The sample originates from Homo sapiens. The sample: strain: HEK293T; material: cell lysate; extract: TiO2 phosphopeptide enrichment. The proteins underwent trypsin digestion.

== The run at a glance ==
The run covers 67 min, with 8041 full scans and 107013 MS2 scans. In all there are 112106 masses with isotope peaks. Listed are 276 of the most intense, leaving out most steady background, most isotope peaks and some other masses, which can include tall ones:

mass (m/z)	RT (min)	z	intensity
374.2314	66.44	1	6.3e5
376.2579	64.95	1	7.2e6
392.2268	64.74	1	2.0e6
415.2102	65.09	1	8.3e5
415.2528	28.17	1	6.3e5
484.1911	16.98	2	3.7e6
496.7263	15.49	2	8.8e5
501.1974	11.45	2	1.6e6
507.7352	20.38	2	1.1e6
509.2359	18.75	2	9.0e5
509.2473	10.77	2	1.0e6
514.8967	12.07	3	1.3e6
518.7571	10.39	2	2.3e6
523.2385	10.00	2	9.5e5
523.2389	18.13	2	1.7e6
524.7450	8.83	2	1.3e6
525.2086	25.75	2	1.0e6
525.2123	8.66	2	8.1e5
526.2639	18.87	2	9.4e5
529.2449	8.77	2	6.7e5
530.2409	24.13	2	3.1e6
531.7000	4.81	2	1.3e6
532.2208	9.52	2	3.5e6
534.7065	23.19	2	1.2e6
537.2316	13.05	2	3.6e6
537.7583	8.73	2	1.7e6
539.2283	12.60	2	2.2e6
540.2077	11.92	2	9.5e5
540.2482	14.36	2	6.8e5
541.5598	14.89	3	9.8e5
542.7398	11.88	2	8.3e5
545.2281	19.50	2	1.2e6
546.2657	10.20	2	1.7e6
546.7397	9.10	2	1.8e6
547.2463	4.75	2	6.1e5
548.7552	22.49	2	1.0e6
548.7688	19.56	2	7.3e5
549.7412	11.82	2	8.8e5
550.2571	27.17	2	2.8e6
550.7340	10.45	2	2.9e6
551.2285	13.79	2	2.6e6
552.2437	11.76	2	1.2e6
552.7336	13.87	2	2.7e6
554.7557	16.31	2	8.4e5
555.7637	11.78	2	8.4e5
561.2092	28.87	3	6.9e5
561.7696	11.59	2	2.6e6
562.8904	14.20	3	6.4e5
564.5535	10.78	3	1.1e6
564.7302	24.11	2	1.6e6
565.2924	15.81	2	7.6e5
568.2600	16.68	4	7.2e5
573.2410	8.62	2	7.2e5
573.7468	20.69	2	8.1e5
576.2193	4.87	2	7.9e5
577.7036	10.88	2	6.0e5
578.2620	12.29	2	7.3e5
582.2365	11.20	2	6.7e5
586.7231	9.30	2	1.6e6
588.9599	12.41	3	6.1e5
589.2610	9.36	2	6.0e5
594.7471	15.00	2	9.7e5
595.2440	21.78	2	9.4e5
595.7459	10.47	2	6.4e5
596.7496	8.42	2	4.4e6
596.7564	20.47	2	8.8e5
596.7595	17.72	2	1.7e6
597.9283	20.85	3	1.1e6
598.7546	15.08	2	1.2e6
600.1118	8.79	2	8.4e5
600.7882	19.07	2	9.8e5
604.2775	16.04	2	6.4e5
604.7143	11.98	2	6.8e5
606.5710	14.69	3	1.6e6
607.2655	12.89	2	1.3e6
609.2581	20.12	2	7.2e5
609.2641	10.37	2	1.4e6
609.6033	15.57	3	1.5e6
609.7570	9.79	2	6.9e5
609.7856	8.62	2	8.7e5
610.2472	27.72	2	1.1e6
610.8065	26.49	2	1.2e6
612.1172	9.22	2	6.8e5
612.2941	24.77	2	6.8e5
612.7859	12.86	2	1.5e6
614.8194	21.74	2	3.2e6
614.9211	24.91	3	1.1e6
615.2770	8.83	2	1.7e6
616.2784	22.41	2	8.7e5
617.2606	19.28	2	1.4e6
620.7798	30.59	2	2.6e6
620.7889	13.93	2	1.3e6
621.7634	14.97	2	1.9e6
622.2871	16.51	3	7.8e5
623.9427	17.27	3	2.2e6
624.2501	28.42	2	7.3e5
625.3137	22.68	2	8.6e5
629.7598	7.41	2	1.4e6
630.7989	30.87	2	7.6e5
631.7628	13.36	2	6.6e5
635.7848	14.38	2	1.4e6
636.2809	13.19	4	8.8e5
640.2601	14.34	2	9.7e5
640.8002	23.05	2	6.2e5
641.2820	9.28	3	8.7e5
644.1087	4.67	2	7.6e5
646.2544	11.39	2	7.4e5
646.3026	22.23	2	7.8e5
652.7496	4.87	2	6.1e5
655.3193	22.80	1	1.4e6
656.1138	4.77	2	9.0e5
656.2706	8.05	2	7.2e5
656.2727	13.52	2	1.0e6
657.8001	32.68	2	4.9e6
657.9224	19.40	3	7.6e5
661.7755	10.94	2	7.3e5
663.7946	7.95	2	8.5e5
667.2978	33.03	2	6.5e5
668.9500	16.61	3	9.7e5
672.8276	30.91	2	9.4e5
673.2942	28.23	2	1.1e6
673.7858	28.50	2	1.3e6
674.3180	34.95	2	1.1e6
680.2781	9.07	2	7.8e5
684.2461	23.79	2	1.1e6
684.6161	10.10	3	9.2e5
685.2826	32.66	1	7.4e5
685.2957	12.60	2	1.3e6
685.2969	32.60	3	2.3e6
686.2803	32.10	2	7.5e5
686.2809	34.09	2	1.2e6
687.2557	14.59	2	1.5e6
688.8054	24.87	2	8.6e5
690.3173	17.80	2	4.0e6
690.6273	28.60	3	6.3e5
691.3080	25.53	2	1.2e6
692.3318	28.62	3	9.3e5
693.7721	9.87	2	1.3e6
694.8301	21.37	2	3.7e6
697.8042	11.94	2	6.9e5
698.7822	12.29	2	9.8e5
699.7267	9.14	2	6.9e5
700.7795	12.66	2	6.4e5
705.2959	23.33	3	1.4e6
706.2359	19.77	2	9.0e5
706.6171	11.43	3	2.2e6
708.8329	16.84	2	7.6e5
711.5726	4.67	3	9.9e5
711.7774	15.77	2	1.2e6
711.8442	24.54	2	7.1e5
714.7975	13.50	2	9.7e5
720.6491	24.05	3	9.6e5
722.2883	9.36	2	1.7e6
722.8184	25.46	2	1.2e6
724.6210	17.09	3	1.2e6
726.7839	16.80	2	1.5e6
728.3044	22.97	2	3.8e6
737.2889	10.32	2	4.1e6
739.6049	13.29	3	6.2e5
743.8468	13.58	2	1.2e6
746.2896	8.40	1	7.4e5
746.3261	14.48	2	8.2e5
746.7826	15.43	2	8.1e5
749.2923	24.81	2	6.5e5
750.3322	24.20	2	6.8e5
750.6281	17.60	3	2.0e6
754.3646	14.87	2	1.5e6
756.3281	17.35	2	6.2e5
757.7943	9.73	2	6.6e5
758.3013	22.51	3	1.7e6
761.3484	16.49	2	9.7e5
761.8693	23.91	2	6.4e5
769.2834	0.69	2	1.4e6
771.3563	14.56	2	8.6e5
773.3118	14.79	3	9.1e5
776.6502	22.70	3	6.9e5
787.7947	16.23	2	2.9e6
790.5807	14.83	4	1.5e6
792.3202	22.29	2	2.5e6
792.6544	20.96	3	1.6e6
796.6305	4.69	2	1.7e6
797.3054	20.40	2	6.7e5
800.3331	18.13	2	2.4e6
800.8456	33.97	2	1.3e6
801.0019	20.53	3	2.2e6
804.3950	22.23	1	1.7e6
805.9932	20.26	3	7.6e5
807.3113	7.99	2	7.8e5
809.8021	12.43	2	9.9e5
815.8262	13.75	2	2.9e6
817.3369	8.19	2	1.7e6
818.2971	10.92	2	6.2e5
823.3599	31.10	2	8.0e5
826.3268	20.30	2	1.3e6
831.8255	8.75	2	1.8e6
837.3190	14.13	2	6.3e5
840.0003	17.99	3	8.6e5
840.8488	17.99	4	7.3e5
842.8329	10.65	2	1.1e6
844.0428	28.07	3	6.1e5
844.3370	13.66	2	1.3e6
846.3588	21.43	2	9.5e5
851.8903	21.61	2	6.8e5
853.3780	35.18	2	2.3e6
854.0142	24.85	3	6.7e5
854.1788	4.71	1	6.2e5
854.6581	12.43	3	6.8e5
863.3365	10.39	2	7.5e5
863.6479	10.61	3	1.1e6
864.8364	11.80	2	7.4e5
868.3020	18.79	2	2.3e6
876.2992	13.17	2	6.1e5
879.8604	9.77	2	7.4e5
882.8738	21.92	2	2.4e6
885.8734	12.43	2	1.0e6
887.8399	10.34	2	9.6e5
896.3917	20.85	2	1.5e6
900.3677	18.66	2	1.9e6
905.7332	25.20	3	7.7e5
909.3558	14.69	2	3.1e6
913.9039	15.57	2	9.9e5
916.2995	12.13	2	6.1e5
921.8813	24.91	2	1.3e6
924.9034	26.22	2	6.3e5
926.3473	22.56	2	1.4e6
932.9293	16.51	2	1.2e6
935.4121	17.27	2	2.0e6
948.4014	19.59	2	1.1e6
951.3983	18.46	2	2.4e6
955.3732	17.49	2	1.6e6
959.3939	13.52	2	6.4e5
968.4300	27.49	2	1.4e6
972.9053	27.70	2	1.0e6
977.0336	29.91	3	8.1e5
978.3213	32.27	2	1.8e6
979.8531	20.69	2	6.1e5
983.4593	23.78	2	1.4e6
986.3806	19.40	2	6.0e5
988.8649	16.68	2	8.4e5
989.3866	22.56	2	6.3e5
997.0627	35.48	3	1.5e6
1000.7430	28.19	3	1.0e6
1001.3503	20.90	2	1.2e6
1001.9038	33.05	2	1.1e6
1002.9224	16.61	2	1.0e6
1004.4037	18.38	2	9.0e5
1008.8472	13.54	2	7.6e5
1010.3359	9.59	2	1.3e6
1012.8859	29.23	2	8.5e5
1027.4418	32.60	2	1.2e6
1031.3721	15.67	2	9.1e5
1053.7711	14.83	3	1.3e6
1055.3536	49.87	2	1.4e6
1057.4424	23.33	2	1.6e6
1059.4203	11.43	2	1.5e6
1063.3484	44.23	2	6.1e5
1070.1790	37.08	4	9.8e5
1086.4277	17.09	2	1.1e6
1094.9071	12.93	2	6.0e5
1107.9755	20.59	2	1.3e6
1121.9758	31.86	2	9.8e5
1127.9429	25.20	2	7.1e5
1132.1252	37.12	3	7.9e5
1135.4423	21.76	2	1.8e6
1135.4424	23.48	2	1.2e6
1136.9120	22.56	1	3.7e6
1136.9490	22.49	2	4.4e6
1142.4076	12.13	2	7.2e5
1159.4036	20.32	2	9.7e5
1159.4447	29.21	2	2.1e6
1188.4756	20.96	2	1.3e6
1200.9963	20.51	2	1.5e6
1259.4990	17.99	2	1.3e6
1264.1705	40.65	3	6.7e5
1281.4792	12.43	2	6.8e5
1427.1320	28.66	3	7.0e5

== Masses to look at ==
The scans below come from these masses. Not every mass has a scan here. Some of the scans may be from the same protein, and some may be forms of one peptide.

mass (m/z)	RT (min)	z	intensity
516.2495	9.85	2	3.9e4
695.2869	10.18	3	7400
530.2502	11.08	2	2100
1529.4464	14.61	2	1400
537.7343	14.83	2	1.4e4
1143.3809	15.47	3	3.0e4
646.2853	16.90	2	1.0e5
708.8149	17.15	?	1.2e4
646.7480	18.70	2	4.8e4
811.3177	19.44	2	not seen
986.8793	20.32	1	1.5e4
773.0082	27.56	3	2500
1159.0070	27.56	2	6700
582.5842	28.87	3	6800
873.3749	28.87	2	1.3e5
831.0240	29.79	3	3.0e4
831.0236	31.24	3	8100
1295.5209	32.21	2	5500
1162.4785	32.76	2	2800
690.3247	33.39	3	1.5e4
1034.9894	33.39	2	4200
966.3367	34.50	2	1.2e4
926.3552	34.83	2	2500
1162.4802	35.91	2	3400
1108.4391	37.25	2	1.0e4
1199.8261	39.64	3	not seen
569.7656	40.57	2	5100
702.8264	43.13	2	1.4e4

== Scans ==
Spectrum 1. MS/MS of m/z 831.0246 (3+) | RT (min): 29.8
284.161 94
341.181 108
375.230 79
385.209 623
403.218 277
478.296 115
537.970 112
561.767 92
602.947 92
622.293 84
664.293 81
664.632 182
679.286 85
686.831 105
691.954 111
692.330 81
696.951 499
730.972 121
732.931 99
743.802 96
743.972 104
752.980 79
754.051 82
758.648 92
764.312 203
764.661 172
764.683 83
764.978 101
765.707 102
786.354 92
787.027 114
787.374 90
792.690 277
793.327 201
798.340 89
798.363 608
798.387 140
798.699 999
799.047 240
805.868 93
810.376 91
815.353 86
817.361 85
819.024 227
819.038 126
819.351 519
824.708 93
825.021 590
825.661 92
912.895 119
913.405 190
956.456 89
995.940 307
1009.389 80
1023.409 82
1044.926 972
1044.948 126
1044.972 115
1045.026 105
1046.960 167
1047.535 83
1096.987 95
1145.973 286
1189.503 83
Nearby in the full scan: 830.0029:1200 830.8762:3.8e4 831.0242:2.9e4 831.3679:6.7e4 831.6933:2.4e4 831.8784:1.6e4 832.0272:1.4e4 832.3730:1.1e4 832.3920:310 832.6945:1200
Likeliest peptide: LSTTPS[Phospho]PTSS[Phospho]LHEDGVEDFRR - less likely, 35% or LSTTPS[Phospho]PTS[Phospho]SLHEDGVEDFRR - less likely, 30% or LSTTPS[Phospho]PT[Phospho]SSLHEDGVEDFRR - less likely, 15%
Protein: TOX high mobility group box family member 4 (TOX4, O94842)
Annotation under the best match:
| m/z | ion |
|---|---|
| 284.161 | b3-H2O |
| 385.209 | b4-H2O |
| 403.218 | b4 |
| 478.296 | y3 |
| 561.767 | y9²⁺ |
| 686.831 | y11²⁺ |
| 764.312 | b7 |
| 793.327 | y20³⁺ |
| 798.363 | precursor-H3PO4³⁺ |
| 798.699 | precursor-H3PO4³⁺ iso1 |
| 825.021 | precursor-H2O³⁺ |
| 912.895 | y15²⁺ |
| 995.940 | y17-H3PO4²⁺ |
| 1044.926 | y17²⁺ |
| 1096.987 | y19-H3PO4²⁺ |
| 1145.973 | y19²⁺ |
| 1189.503 | y20²⁺ |

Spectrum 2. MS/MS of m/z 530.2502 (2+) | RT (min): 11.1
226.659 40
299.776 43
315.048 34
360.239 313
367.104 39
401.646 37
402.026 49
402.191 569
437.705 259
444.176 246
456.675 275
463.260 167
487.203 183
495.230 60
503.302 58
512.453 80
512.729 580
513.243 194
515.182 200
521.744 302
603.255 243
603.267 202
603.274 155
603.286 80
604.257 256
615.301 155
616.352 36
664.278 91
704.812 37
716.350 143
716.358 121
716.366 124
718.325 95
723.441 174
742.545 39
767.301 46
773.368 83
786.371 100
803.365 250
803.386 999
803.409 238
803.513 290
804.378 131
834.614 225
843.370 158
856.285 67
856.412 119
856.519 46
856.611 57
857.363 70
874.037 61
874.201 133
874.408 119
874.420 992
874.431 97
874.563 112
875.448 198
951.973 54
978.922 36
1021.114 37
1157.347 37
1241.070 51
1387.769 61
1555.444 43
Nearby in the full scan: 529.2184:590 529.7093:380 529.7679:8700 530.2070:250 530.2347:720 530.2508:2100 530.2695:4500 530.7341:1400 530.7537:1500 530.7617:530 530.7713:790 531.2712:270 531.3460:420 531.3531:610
Likeliest peptide: GQASLY[Phospho]GKR - highly likely, 90%
Protein: SWI/SNF complex subunit SMARCC1 (SMARCC1, Q92922)
Annotation:
| m/z | ion |
|---|---|
| 360.239 | y3 |
| 402.191 | y6²⁺ |
| 437.705 | y7²⁺ |
| 521.744 | precursor-NH3²⁺ |
| 603.267 | y4 |
| 716.350 | y5 |
| 803.386 | y6 |
| 856.412 | y7-H2O |
| 874.420 | y7 |

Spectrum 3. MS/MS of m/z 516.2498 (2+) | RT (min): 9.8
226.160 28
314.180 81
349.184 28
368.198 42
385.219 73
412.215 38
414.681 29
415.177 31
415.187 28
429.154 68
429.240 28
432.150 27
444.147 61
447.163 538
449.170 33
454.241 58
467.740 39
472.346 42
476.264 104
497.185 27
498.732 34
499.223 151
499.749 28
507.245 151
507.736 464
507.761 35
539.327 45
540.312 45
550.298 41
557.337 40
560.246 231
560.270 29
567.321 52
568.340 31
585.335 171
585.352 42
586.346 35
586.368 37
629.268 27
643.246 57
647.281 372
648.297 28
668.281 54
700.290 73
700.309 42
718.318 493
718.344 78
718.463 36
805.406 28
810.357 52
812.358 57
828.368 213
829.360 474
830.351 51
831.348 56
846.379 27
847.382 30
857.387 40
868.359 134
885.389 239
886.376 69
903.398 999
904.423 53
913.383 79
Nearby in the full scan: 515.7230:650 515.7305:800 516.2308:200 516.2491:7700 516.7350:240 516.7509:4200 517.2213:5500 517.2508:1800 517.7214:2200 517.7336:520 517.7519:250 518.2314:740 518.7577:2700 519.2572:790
Likeliest peptide: KGQASLY[Phospho]GK - almost certain, 99%
Protein: SWI/SNF complex subunit SMARCC1 (SMARCC1, Q92922)
Annotation:
| m/z | ion |
|---|---|
| 314.180 | b3 |
| 368.198 | b4-NH3 |
| 385.219 | b4 |
| 414.681 | b7²⁺ |
| 415.177 | y7-NH3²⁺ |
| 429.154 | y3-H2O |
| 447.163 | y3 |
| 454.241 | b5-H2O |
| 507.245 | precursor-H2O²⁺ |
| 507.736 | precursor-NH3²⁺ |
| 557.337 | a6 |
| 560.246 | y4 |
| 567.321 | b6-H2O |
| 585.335 | b6 |
| 629.268 | y5-H2O |
| 647.281 | y5 |
| 700.309 | y6-H2O |
| 718.318 | y6 |
| 810.357 | b7-H2O |
| 828.368 | b7 |
| 829.360 | y7-NH3 |
| 846.379 | y7 |
| 857.387 | a8 |
| 868.359 | b8-NH3 |
| 885.389 | b8 |
| 886.376 | y8-NH3 |
| 903.398 | y8 |

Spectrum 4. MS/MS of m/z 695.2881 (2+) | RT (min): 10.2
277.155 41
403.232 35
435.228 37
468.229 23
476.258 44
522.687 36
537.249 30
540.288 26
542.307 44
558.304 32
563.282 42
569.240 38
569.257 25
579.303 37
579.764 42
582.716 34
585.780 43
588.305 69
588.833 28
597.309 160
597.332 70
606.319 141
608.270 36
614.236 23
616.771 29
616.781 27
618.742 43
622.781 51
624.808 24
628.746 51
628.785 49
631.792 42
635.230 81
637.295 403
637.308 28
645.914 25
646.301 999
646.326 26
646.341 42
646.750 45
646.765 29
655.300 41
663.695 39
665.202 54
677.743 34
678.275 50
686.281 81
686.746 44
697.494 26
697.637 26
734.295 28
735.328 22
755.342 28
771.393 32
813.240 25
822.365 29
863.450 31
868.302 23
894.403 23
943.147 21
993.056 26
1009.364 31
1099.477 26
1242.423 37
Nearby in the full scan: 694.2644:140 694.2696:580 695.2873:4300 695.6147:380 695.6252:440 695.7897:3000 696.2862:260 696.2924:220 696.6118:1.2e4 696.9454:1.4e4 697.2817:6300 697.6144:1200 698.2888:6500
Likeliest peptide: SHRSS[Phospho]VSS[Phospho]VGAR - more likely than not, 70% or SHRSS[Phospho]VS[Phospho]SVGAR - less likely, 10% or SHRS[Phospho]SVSS[Phospho]VGAR - less likely, 5%
Protein: Putative FERM domain-containing protein FRMD8P1 (FRMD8P1, Q9BZ68) (or a close relative)
Annotation under the best match:
| m/z | ion |
|---|---|
| 468.229 | b4 |
| 537.249 | b5-H3PO4 |
| 569.240 | y5 |
| 635.230 | b5 |
| 646.301 | precursor-H3PO4²⁺ |
| 686.281 | precursor-H2O²⁺ |
| 734.295 | b6 |
| 755.342 | y7 |
| 1009.364 | y9 |

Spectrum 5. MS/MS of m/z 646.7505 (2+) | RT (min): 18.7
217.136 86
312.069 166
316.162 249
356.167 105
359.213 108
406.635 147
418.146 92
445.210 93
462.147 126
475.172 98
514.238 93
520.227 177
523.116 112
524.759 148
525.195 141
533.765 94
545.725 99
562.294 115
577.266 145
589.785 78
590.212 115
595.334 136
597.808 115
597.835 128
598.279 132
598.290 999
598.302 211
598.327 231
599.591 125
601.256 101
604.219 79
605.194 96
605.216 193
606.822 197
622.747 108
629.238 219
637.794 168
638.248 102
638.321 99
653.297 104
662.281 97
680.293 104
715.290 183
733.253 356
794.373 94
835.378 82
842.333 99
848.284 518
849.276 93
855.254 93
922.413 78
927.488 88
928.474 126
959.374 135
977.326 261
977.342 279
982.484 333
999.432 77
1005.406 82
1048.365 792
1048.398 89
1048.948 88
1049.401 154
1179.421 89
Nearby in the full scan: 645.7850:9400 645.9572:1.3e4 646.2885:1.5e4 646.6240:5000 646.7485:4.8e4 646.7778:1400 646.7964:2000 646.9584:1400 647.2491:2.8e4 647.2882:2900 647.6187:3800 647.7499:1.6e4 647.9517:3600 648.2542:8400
Likeliest peptide: LMAEDEEGY[Phospho]R - almost certain, 99%
Protein: SWI/SNF-related matrix-associated actin-dependent regulator of chromatin subfamily A member 4 (SMARCA4, P51532) (or a close relative)
Annotation:
| m/z | ion |
|---|---|
| 217.136 | a2 |
| 418.146 | y2 |
| 445.210 | b4 |
| 475.172 | y3 |
| 590.212 | y9²⁺ |
| 604.219 | y4 |
| 733.253 | y5 |
| 848.284 | y6 |
| 977.326 | y7 |
| 1048.365 | y8 |
| 1179.421 | y9 |

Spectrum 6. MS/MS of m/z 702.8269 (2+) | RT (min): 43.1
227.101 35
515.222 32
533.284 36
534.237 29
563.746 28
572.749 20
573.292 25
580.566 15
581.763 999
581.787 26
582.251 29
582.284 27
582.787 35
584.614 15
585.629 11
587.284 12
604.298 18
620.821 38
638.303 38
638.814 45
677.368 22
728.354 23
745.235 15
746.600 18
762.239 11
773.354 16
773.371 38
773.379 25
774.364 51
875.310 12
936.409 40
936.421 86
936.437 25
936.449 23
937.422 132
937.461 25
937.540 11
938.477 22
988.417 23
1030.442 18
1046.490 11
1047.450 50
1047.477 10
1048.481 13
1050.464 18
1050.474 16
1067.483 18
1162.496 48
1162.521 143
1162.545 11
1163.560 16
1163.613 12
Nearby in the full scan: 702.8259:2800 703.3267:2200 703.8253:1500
Likeliest peptide: ELPEYY[Phospho]ELIR - highly likely, 90% or ELPEY[Phospho]YELIR - less likely, 5%
Protein: SWI/SNF-related matrix-associated actin-dependent regulator of chromatin subfamily A member 4 (SMARCA4, P51532) (or a close relative)
Annotation under the best match:
| m/z | ion |
|---|---|
| 227.101 | internal PE |
| 572.749 | y8-H2O²⁺ |
| 581.763 | y8²⁺ |
| 638.303 | y9²⁺ |
| 762.239 | internal PEYY[Phospho]E |
| 773.354 | y5 |
| 875.310 | b6 |
| 936.421 | y6 |
| 1047.450 | y7-H2O |
| 1162.521 | y8 |

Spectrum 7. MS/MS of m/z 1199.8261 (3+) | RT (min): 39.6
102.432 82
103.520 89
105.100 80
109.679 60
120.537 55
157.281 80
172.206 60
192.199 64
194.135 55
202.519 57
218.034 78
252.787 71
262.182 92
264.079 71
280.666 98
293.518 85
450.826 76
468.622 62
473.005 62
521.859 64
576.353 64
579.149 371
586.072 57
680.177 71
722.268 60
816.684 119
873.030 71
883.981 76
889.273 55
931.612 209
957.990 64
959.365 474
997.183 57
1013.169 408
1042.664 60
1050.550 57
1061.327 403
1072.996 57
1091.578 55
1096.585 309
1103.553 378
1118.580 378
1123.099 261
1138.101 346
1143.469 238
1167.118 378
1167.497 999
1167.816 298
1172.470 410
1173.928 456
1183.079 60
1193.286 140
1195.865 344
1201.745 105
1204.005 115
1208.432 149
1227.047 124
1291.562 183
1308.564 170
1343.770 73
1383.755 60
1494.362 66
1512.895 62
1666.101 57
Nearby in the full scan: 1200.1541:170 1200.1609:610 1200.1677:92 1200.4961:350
Likeliest peptide: no peptide assigned

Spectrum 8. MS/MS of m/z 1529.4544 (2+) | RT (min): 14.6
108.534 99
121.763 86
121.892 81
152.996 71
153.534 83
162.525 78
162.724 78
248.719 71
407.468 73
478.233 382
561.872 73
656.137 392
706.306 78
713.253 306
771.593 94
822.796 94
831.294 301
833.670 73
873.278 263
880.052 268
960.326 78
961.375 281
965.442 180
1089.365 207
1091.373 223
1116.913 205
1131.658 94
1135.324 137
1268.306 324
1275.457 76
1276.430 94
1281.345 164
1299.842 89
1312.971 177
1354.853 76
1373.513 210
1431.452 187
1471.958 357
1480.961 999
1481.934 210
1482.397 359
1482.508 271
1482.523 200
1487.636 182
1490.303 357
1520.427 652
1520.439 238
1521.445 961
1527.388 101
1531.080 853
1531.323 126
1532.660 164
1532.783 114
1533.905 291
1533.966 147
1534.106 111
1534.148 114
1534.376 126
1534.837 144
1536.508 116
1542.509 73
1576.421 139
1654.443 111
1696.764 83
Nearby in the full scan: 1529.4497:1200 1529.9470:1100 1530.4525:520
Likeliest peptide: EDDS[Phospho]EGEES[Phospho]EEEEEGEEEGS[Phospho]ESESR - less likely, 30% or EDDS[Phospho]EGEES[Phospho]EEEEEGEEEGSESES[Phospho]R - less likely, 5%
Protein: SWI/SNF-related matrix-associated actin-dependent regulator of chromatin subfamily A member 4 (SMARCA4, P51532), if the peptide is right
Annotation under the best match:
| m/z | ion |
|---|---|
| 478.233 | y4 |
| 656.137 | b5 |
| 822.796 | y14-H2O²⁺ |
| 831.294 | y7 |
| 873.278 | b8-H3PO4 |
| 960.326 | y8 |
| 1089.365 | y9 |
| 1275.457 | y11 |
| 1520.439 | precursor-H2O²⁺ |
| 1654.443 | b13 |

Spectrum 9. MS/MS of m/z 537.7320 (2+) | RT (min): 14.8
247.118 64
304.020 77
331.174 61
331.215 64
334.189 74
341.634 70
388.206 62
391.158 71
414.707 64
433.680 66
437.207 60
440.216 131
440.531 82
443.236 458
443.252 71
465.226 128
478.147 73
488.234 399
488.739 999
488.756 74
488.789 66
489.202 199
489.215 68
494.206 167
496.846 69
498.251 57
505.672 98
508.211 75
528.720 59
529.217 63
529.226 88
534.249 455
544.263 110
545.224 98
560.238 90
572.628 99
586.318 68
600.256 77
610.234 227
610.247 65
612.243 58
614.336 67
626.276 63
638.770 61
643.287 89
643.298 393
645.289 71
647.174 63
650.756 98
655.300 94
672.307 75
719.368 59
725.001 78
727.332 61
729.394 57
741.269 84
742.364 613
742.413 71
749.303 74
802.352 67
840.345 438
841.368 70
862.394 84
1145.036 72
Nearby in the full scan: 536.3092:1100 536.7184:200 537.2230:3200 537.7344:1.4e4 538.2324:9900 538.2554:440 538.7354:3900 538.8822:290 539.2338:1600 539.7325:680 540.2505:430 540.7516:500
Likeliest peptide: PHVMS[Phospho]PGNR - almost certain, 99%
Protein: Atrophin-1 (ATN1, P54259)
Annotation:
| m/z | ion |
|---|---|
| 334.189 | b3 |
| 440.216 | y8-H3PO4²⁺ |
| 443.236 | y4 |
| 465.226 | b4 |
| 488.739 | precursor-H3PO4²⁺ |
| 489.202 | y8²⁺ |
| 528.720 | precursor-H2O²⁺ |
| 529.217 | precursor-NH3²⁺ |
| 534.249 | b5-H3PO4 |
| 610.234 | y5 |
| 643.298 | y6-H3PO4 |
| 741.269 | y6 |
| 742.364 | y7-H3PO4 |
| 802.352 | b8-H3PO4 |
| 840.345 | y7 |

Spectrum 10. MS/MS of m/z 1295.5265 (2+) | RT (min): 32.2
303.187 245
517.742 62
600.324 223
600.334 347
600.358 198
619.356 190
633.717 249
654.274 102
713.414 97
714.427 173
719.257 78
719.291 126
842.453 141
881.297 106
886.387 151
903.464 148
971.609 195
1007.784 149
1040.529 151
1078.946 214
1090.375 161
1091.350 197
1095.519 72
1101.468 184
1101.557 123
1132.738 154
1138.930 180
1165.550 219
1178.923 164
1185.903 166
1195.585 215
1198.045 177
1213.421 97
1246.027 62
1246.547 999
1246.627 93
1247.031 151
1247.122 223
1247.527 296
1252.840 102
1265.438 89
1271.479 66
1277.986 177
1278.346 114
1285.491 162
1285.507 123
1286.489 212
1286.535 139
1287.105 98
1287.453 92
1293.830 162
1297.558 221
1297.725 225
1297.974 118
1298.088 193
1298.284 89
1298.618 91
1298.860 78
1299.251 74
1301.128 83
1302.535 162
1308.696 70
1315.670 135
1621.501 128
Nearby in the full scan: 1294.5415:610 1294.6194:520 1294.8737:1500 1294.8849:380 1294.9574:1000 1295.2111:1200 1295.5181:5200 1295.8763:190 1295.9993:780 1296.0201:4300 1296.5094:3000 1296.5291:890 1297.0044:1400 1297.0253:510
Likeliest peptide: unknown

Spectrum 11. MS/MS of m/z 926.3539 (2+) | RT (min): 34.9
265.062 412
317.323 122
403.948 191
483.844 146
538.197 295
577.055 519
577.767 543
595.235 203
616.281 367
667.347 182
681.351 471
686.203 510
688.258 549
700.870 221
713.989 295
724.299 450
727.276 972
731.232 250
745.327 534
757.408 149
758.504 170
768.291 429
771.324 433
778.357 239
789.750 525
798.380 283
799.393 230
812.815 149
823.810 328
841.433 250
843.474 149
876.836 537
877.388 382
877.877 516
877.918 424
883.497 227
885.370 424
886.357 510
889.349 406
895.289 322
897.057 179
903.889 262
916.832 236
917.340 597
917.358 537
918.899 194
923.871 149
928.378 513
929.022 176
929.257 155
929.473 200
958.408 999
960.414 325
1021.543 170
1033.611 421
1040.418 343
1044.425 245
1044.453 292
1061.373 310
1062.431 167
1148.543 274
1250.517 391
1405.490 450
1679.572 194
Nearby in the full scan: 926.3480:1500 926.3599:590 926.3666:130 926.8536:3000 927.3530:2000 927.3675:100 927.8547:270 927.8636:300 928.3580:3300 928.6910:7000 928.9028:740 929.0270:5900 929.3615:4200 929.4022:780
Likeliest peptide: KDDY[Phospho]EYC[Carbamidomethyl]MSEYLR - highly likely, 90%
Protein: Geranylgeranyl transferase type-2 subunit beta (RABGGTB, P53611)
Annotation:
| m/z | ion |
|---|---|
| 667.347 | y5 |
| 731.232 | b5 |
| 798.380 | y6 |
| 917.340 | precursor-H2O²⁺ |
| 958.408 | y7 |
| 1250.517 | y9 |

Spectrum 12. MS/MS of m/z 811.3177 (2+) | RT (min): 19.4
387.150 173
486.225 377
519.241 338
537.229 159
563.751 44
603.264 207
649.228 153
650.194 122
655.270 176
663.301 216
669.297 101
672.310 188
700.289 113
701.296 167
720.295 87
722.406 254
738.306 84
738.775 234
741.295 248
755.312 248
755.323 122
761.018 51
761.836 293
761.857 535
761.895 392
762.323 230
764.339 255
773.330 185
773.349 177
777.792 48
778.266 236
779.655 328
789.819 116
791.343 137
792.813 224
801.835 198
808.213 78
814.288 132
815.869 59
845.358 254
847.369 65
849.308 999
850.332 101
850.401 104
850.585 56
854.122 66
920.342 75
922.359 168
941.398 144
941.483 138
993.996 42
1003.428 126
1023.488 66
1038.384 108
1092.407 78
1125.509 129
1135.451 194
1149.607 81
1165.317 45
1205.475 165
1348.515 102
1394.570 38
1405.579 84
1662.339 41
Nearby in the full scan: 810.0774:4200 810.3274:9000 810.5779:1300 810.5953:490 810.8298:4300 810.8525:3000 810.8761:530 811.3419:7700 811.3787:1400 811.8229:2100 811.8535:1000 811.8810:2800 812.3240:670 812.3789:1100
Likeliest peptide: ESAEADGLAESSY[Phospho]GR - highly likely, 85%
Protein: Microtubule cross-linking factor 2 (MTCL2, O94964)
Annotation:
| m/z | ion |
|---|---|
| 649.228 | y5 |
| 755.323 | b8-H2O |
| 762.323 | precursor-H3PO4²⁺ |
| 773.330 | b8 |
| 778.266 | y6 |
| 849.308 | y7 |
| 1205.475 | y11 |
| 1405.579 | y13 |

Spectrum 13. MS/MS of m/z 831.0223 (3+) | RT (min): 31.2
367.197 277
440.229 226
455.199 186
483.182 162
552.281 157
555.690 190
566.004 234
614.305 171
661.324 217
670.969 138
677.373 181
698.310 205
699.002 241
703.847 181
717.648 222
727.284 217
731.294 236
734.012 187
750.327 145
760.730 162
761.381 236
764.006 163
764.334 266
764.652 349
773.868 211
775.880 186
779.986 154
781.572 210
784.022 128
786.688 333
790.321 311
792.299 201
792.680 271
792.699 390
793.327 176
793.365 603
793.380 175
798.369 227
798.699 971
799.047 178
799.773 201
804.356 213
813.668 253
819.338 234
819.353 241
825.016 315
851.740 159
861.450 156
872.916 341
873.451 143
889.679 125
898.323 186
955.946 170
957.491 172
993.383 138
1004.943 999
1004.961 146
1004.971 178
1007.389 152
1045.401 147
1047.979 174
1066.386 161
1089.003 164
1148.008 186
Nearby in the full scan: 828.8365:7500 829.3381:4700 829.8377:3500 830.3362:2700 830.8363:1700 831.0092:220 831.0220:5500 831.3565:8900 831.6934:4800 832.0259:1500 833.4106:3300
Likeliest peptide: LSTT[Phospho]PS[Phospho]PTSSLHEDGVEDFRR - about even, 40% or LS[Phospho]TTPS[Phospho]PTSSLHEDGVEDFRR - less likely, 15%
Protein: TOX high mobility group box family member 4 (TOX4, O94842), if the peptide is right
Annotation under the best match:
| m/z | ion |
|---|---|
| 483.182 | b4 |
| 773.868 | y13²⁺ |
| 793.327 | y20³⁺ |
| 798.369 | precursor-H3PO4³⁺ |
| 825.016 | precursor-H2O³⁺ |
| 872.916 | y15²⁺ |
| 955.946 | y17-H3PO4²⁺ |
| 1004.943 | y17²⁺ |
| 1007.389 | b18²⁺ |

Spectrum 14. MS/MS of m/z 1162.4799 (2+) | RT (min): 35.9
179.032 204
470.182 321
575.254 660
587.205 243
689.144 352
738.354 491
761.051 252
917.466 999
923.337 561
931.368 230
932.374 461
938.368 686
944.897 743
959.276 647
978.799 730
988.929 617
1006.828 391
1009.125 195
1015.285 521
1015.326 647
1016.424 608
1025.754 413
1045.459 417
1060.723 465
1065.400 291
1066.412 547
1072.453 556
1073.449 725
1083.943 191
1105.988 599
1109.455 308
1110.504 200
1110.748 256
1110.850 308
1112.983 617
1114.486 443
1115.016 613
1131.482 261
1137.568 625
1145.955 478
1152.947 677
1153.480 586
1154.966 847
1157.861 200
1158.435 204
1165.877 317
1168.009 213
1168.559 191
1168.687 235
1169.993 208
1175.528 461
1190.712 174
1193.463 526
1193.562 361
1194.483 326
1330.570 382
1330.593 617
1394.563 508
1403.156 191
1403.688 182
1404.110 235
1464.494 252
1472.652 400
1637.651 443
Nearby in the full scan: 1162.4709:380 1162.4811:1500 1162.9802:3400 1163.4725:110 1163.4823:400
Likeliest peptide: YEGSGEDGGAAAQSLY[Phospho]IANHAY - highly likely, 85%
Protein: Fructose-bisphosphate aldolase C (ALDOC, P09972)
Annotation:
| m/z | ion |
|---|---|
| 575.254 | y5 |
| 923.337 | b10 |
| 931.368 | y7 |
| 1016.424 | y20²⁺ |
| 1065.400 | b12 |
| 1131.482 | y9 |
| 1153.480 | precursor-H2O²⁺ |
| 1193.463 | b13 |
| 1330.593 | y11 |
| 1472.652 | y13 |

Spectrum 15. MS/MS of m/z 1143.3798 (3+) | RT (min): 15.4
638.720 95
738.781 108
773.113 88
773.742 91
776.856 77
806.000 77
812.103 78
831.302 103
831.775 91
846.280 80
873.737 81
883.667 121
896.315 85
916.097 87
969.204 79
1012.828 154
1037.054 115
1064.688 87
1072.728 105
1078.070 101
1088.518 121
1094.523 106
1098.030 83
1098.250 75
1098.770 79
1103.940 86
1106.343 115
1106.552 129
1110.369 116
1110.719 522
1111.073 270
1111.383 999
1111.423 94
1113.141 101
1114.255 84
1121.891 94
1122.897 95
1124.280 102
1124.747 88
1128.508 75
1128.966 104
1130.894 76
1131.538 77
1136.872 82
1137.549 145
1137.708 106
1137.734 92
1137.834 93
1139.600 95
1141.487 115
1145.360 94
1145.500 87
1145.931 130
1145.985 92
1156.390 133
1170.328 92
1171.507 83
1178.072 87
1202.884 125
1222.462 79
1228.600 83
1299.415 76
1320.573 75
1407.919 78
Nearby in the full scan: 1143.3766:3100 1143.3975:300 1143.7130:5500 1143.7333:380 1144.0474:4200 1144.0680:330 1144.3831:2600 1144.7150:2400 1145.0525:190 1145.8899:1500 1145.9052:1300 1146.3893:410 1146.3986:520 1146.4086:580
Likeliest peptide: none found

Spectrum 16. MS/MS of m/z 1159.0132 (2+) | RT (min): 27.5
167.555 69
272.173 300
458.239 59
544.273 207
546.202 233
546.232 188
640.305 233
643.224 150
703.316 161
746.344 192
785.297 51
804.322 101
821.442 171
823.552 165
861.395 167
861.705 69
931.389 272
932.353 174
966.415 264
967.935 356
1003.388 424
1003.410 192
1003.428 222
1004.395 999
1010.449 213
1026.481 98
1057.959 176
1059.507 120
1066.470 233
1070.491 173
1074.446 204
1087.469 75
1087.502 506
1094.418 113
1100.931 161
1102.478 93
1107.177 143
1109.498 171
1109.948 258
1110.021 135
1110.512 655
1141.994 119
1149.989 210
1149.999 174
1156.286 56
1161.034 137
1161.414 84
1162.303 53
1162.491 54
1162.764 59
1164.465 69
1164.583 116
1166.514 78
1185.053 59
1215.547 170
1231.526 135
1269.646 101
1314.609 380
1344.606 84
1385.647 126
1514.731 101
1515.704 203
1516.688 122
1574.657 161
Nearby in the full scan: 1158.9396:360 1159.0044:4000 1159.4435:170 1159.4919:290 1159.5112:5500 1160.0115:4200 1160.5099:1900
Likeliest peptide: NASLASSNNDLQVAEEQY[Phospho]QR - highly likely, 90%
Protein: Golgin subfamily A member 3 (GOLGA3, Q08378)
Annotation:
| m/z | ion |
|---|---|
| 544.273 | b6 |
| 546.202 | y3 |
| 785.297 | y5-H2O |
| 932.353 | y6 |
| 966.415 | y16²⁺ |
| 1003.388 | y7 |
| 1057.959 | y18-NH3²⁺ |
| 1059.507 | a11 |
| 1066.470 | y18²⁺ |
| 1070.491 | b11-NH3 |
| 1087.502 | b11 |
| 1102.478 | y8 |
| 1110.021 | precursor-H3PO4²⁺ |
| 1149.999 | precursor-H2O²⁺ |
| 1215.547 | b12 |
| 1314.609 | b13 |
| 1385.647 | b14 |
| 1514.731 | b15 |

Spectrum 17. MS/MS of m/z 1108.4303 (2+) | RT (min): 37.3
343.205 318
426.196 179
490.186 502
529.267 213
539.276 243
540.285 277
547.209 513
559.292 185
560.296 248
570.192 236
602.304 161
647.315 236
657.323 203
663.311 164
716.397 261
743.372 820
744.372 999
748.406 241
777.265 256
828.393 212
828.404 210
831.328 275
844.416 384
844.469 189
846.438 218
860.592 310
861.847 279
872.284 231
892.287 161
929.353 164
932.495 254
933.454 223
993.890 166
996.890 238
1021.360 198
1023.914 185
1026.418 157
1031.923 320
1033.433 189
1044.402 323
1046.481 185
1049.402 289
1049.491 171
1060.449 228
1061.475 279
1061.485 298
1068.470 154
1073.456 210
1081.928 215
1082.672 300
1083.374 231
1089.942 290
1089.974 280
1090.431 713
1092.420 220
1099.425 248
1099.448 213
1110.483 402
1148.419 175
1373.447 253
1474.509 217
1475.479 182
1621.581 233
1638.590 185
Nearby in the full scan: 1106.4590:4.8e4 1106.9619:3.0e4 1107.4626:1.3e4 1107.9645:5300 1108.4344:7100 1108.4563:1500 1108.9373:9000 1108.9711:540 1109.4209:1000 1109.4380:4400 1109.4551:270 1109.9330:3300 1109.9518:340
Likeliest peptide: DNLTLWTSDQQDDDGGEGNN + a sodium ion in place of a proton (+21.982 Da) (site open) - about even, 40%
Protein: 14-3-3 protein gamma (YWHAG, P61981), if the peptide is right
Annotation:
| m/z | ion |
|---|---|
| 426.196 | b4-H2O |
| 490.186 | y5 |
| 539.276 | b5-H2O |
| 547.209 | y6 |
| 743.372 | b6 |
| 777.265 | y8 |
| 844.416 | b7 |
| 892.287 | y9 |
| 1068.470 | b9 |
| 1099.425 | precursor-H2O²⁺ |
| 1148.419 | y11 |

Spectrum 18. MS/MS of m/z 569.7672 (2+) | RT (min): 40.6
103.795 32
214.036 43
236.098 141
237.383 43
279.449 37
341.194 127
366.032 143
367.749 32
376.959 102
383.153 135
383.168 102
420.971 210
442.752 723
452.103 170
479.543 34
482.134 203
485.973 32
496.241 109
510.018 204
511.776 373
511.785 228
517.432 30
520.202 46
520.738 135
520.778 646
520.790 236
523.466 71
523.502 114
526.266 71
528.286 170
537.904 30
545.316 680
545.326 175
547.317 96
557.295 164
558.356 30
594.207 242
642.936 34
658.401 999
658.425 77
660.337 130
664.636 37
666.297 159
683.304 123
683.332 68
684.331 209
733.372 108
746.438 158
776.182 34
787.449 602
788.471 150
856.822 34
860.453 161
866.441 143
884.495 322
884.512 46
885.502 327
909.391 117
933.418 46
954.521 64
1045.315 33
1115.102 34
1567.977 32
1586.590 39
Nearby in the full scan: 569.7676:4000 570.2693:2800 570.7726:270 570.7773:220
Likeliest peptide: unknown

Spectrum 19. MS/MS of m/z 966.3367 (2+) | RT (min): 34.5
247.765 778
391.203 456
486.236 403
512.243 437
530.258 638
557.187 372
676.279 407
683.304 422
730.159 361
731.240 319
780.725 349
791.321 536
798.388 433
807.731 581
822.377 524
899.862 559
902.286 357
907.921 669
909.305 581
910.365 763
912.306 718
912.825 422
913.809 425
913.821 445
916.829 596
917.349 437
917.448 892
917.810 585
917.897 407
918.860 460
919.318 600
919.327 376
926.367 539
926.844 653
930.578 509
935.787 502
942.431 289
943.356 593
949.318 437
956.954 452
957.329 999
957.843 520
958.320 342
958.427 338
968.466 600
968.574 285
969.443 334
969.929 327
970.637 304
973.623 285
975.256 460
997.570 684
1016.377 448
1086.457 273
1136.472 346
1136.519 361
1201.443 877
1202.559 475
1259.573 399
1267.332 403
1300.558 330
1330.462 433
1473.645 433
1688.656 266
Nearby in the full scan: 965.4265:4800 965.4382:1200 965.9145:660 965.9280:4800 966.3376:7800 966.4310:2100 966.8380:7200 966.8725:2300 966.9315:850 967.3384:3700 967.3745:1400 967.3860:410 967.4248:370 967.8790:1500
Compared with scan 11, this peptide measures about 79.97 Da heavier. The peaks in common include scan 11's b5, y6 and y7. Shifted by that mass: that scan's y9 to 1330.462.
Likeliest peptide: KDDY[Phospho]EY[Phospho]C[Carbamidomethyl]MSEYLR - highly likely, 85%
Protein: Geranylgeranyl transferase type-2 subunit beta (RABGGTB, P53611)
Annotation:
| m/z | ion |
|---|---|
| 731.240 | b5 |
| 798.388 | y6 |
| 902.286 | y12²⁺ |
| 917.349 | precursor-H3PO4²⁺ |
| 957.329 | precursor-H2O²⁺ |
| 958.427 | y7 |
| 1201.443 | y8 |
| 1330.462 | y9 |

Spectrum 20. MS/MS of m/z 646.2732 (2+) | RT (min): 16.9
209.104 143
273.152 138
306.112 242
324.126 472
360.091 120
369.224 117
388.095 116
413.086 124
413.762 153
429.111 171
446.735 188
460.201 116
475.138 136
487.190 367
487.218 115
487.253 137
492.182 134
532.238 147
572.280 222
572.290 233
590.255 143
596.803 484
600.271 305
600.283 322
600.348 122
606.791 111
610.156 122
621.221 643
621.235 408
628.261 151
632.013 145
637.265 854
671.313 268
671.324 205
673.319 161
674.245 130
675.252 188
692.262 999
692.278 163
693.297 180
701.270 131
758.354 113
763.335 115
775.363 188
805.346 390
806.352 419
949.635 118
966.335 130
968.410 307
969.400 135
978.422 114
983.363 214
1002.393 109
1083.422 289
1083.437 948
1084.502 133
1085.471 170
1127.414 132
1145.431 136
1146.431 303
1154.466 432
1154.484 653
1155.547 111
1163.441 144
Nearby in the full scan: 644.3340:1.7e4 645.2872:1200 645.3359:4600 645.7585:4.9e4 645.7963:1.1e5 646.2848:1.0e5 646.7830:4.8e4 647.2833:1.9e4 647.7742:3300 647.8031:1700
Likeliest peptide: HADYIASY[Phospho]GSK - almost certain, 99%
Protein: Geranylgeranyl transferase type-2 subunit beta (RABGGTB, P53611)
Annotation:
| m/z | ion |
|---|---|
| 209.104 | b2 |
| 273.152 | y3-H2O |
| 324.126 | b3 |
| 487.190 | b4 |
| 492.182 | b8-H2O²⁺ |
| 572.280 | a5 |
| 600.283 | b5 |
| 621.221 | y5 |
| 637.265 | precursor-H2O²⁺ |
| 671.313 | b6 |
| 674.245 | y6-H2O |
| 675.252 | y6-NH3 |
| 692.262 | y6 |
| 758.354 | b7 |
| 805.346 | y7 |
| 968.410 | y8 |
| 983.363 | b8-H2O |
| 1083.437 | y9 |
| 1127.414 | b10-H2O |
| 1145.431 | b10 |
| 1154.484 | y10 |

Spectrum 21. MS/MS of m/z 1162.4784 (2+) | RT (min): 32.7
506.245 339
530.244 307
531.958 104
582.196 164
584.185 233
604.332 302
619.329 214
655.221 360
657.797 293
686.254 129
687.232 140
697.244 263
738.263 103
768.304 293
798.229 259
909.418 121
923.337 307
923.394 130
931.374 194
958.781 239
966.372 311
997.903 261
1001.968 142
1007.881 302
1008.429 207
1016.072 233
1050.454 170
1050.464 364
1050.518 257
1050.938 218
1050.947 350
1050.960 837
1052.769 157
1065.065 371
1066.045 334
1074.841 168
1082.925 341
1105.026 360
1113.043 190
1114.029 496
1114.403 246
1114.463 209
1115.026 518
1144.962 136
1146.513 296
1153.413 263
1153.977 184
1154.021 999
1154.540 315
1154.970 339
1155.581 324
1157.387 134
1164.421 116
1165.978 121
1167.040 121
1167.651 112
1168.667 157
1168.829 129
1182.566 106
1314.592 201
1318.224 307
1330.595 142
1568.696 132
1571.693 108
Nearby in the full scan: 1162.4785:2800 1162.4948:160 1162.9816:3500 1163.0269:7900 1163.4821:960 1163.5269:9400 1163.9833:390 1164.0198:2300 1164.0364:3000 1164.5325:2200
The same precursor as scan 14, but 3 min earlier. A modification may sit on another residue here, which would move the fragments between the two sites. The peaks in common include that scan's b10, y7 and y11.
Likeliest peptide: YEGSGEDGGAAAQSLYIANHAY[Phospho] - highly likely, 90%
Protein: Fructose-bisphosphate aldolase C (ALDOC, P09972)
Annotation:
| m/z | ion |
|---|---|
| 584.185 | y4 |
| 655.221 | y5 |
| 738.263 | b7 |
| 768.304 | y6 |
| 923.337 | b10 |
| 931.374 | y7 |
| 1114.463 | y9-NH3 |
| 1153.977 | precursor-NH3²⁺ |
| 1330.595 | y11 |
| 1568.696 | y15-H2O |

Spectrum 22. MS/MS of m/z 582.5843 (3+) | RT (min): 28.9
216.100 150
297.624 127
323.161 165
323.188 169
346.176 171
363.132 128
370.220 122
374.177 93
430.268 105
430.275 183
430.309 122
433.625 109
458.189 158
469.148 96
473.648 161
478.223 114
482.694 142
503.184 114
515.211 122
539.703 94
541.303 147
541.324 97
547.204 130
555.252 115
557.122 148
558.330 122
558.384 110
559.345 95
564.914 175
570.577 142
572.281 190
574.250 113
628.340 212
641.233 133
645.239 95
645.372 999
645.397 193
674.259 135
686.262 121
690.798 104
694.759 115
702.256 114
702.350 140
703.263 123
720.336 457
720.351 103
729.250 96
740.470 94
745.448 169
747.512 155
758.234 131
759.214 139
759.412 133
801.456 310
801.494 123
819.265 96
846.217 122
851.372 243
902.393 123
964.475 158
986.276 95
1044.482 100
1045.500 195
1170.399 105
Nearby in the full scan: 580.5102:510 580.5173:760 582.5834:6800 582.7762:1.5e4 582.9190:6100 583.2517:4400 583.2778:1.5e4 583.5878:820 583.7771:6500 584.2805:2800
Likeliest peptide: QDVDDEY[Phospho]GVSQALAR - highly likely, 90%
Protein: SWI/SNF-related matrix-associated actin-dependent regulator of chromatin subfamily A member 4 (SMARCA4, P51532)
Annotation:
| m/z | ion |
|---|---|
| 216.100 | a2 |
| 323.188 | y6²⁺ |
| 430.275 | y4 |
| 458.189 | b4 |
| 541.303 | y5-NH3 |
| 558.330 | y5 |
| 628.340 | y6-NH3 |
| 645.372 | y6 |
| 674.259 | a6 |
| 702.256 | b6 |
| 801.456 | y8 |
| 1044.482 | y9 |
| 1170.399 | b10-H2O |

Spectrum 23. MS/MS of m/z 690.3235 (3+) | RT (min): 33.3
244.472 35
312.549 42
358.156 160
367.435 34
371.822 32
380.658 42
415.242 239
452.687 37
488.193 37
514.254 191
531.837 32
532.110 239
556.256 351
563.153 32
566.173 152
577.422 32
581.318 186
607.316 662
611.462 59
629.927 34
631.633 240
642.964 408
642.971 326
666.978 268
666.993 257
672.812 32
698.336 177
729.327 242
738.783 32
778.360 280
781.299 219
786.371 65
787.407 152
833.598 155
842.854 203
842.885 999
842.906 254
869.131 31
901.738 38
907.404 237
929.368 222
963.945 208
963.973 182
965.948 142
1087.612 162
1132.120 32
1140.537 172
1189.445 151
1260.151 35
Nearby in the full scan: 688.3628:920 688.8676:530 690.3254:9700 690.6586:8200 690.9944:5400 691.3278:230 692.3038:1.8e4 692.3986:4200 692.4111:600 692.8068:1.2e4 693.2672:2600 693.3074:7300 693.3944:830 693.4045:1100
Likeliest peptide: AALEEVY[Phospho]PDLTPEETRR - highly likely, 90%
Protein: 5'-3' exoribonuclease 2 (XRN2, Q9H0D6)
Annotation:
| m/z | ion |
|---|---|
| 415.242 | y3-NH3 |
| 514.254 | b5 |
| 607.316 | y10²⁺ |
| 642.964 | y15³⁺ |
| 778.360 | y12²⁺ |
| 787.407 | y6 |
| 842.885 | y13²⁺ |
| 907.404 | y14²⁺ |
| 963.945 | y15²⁺ |

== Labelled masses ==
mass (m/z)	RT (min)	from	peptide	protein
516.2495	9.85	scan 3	KGQASLY[Phospho]GK	SMARCC1
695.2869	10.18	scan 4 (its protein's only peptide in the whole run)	SHRSS[Phospho]VSS[Phospho]VGAR (site uncertain)	FRMD8P1 (or a close relative) (rests on one peptide)
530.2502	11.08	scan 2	GQASLY[Phospho]GKR	SMARCC1
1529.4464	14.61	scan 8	EDDS[Phospho]EGEES[Phospho]EEEEEGEEEGS[Phospho]ESESR (only a guess)	SMARCA4, if the peptide is right
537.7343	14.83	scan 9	PHVMS[Phospho]PGNR	ATN1
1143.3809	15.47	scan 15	unlabelled	-
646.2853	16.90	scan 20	HADYIASY[Phospho]GSK	RABGGTB
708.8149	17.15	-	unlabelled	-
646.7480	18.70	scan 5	LMAEDEEGY[Phospho]R	SMARCA4 (or a close relative)
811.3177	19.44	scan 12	ESAEADGLAESSY[Phospho]GR	MTCL2
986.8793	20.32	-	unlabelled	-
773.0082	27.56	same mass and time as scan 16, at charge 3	NASLASSNNDLQVAEEQY[Phospho]QR	GOLGA3
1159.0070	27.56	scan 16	NASLASSNNDLQVAEEQY[Phospho]QR	GOLGA3
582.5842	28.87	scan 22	QDVDDEY[Phospho]GVSQALAR	SMARCA4
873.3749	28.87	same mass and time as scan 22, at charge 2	QDVDDEY[Phospho]GVSQALAR	SMARCA4
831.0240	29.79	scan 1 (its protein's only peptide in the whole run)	LSTTPS[Phospho]PTSS[Phospho]LHEDGVEDFRR (site uncertain)	TOX4 (rests on one peptide)
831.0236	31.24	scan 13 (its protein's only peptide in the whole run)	LSTT[Phospho]PS[Phospho]PTSSLHEDGVEDFRR (only a guess)	TOX4, if the peptide is right (rests on one peptide)
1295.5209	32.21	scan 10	unlabelled	-
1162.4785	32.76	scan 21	YEGSGEDGGAAAQSLYIANHAY[Phospho]	ALDOC
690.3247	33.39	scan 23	AALEEVY[Phospho]PDLTPEETRR	XRN2
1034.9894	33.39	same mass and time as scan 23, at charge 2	AALEEVY[Phospho]PDLTPEETRR	XRN2
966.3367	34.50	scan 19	KDDY[Phospho]EY[Phospho]C[Carbamidomethyl]MSEYLR	RABGGTB
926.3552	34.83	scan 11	KDDY[Phospho]EYC[Carbamidomethyl]MSEYLR	RABGGTB
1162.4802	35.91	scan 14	YEGSGEDGGAAAQSLY[Phospho]IANHAY	ALDOC
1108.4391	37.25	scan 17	DNLTLWTSDQQDDDGGEGNN with a sodium ion in place of a proton (+21.982 Da); the site is not settled (only a guess)	YWHAG, if the peptide is right
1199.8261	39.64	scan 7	unlabelled	-
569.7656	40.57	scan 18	unlabelled	-
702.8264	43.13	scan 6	ELPEYY[Phospho]ELIR (site uncertain)	SMARCA4 (or a close relative)

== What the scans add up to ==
- Scans 2 and 3: 2 peptides of SWI/SNF complex subunit SMARCC1 (SMARCC1, Q92922). These scans cover residues 346-355 of its 1105 residues.
- Scans 5, 6 and 22: 3 peptides of SWI/SNF-related matrix-associated actin-dependent regulator of chromatin subfamily A member 4 (SMARCA4, P51532). These scans cover residues 530-539, 712-726 and 1493-1502 of its 1647 residues. 2 of the peptides could also come from a close relative. Scan 8 may belong here too.
- Scans 11, 19 and 20: 2 peptides of Geranylgeranyl transferase type-2 subunit beta (RABGGTB, P53611). These scans cover residues 23-46 of its 331 residues.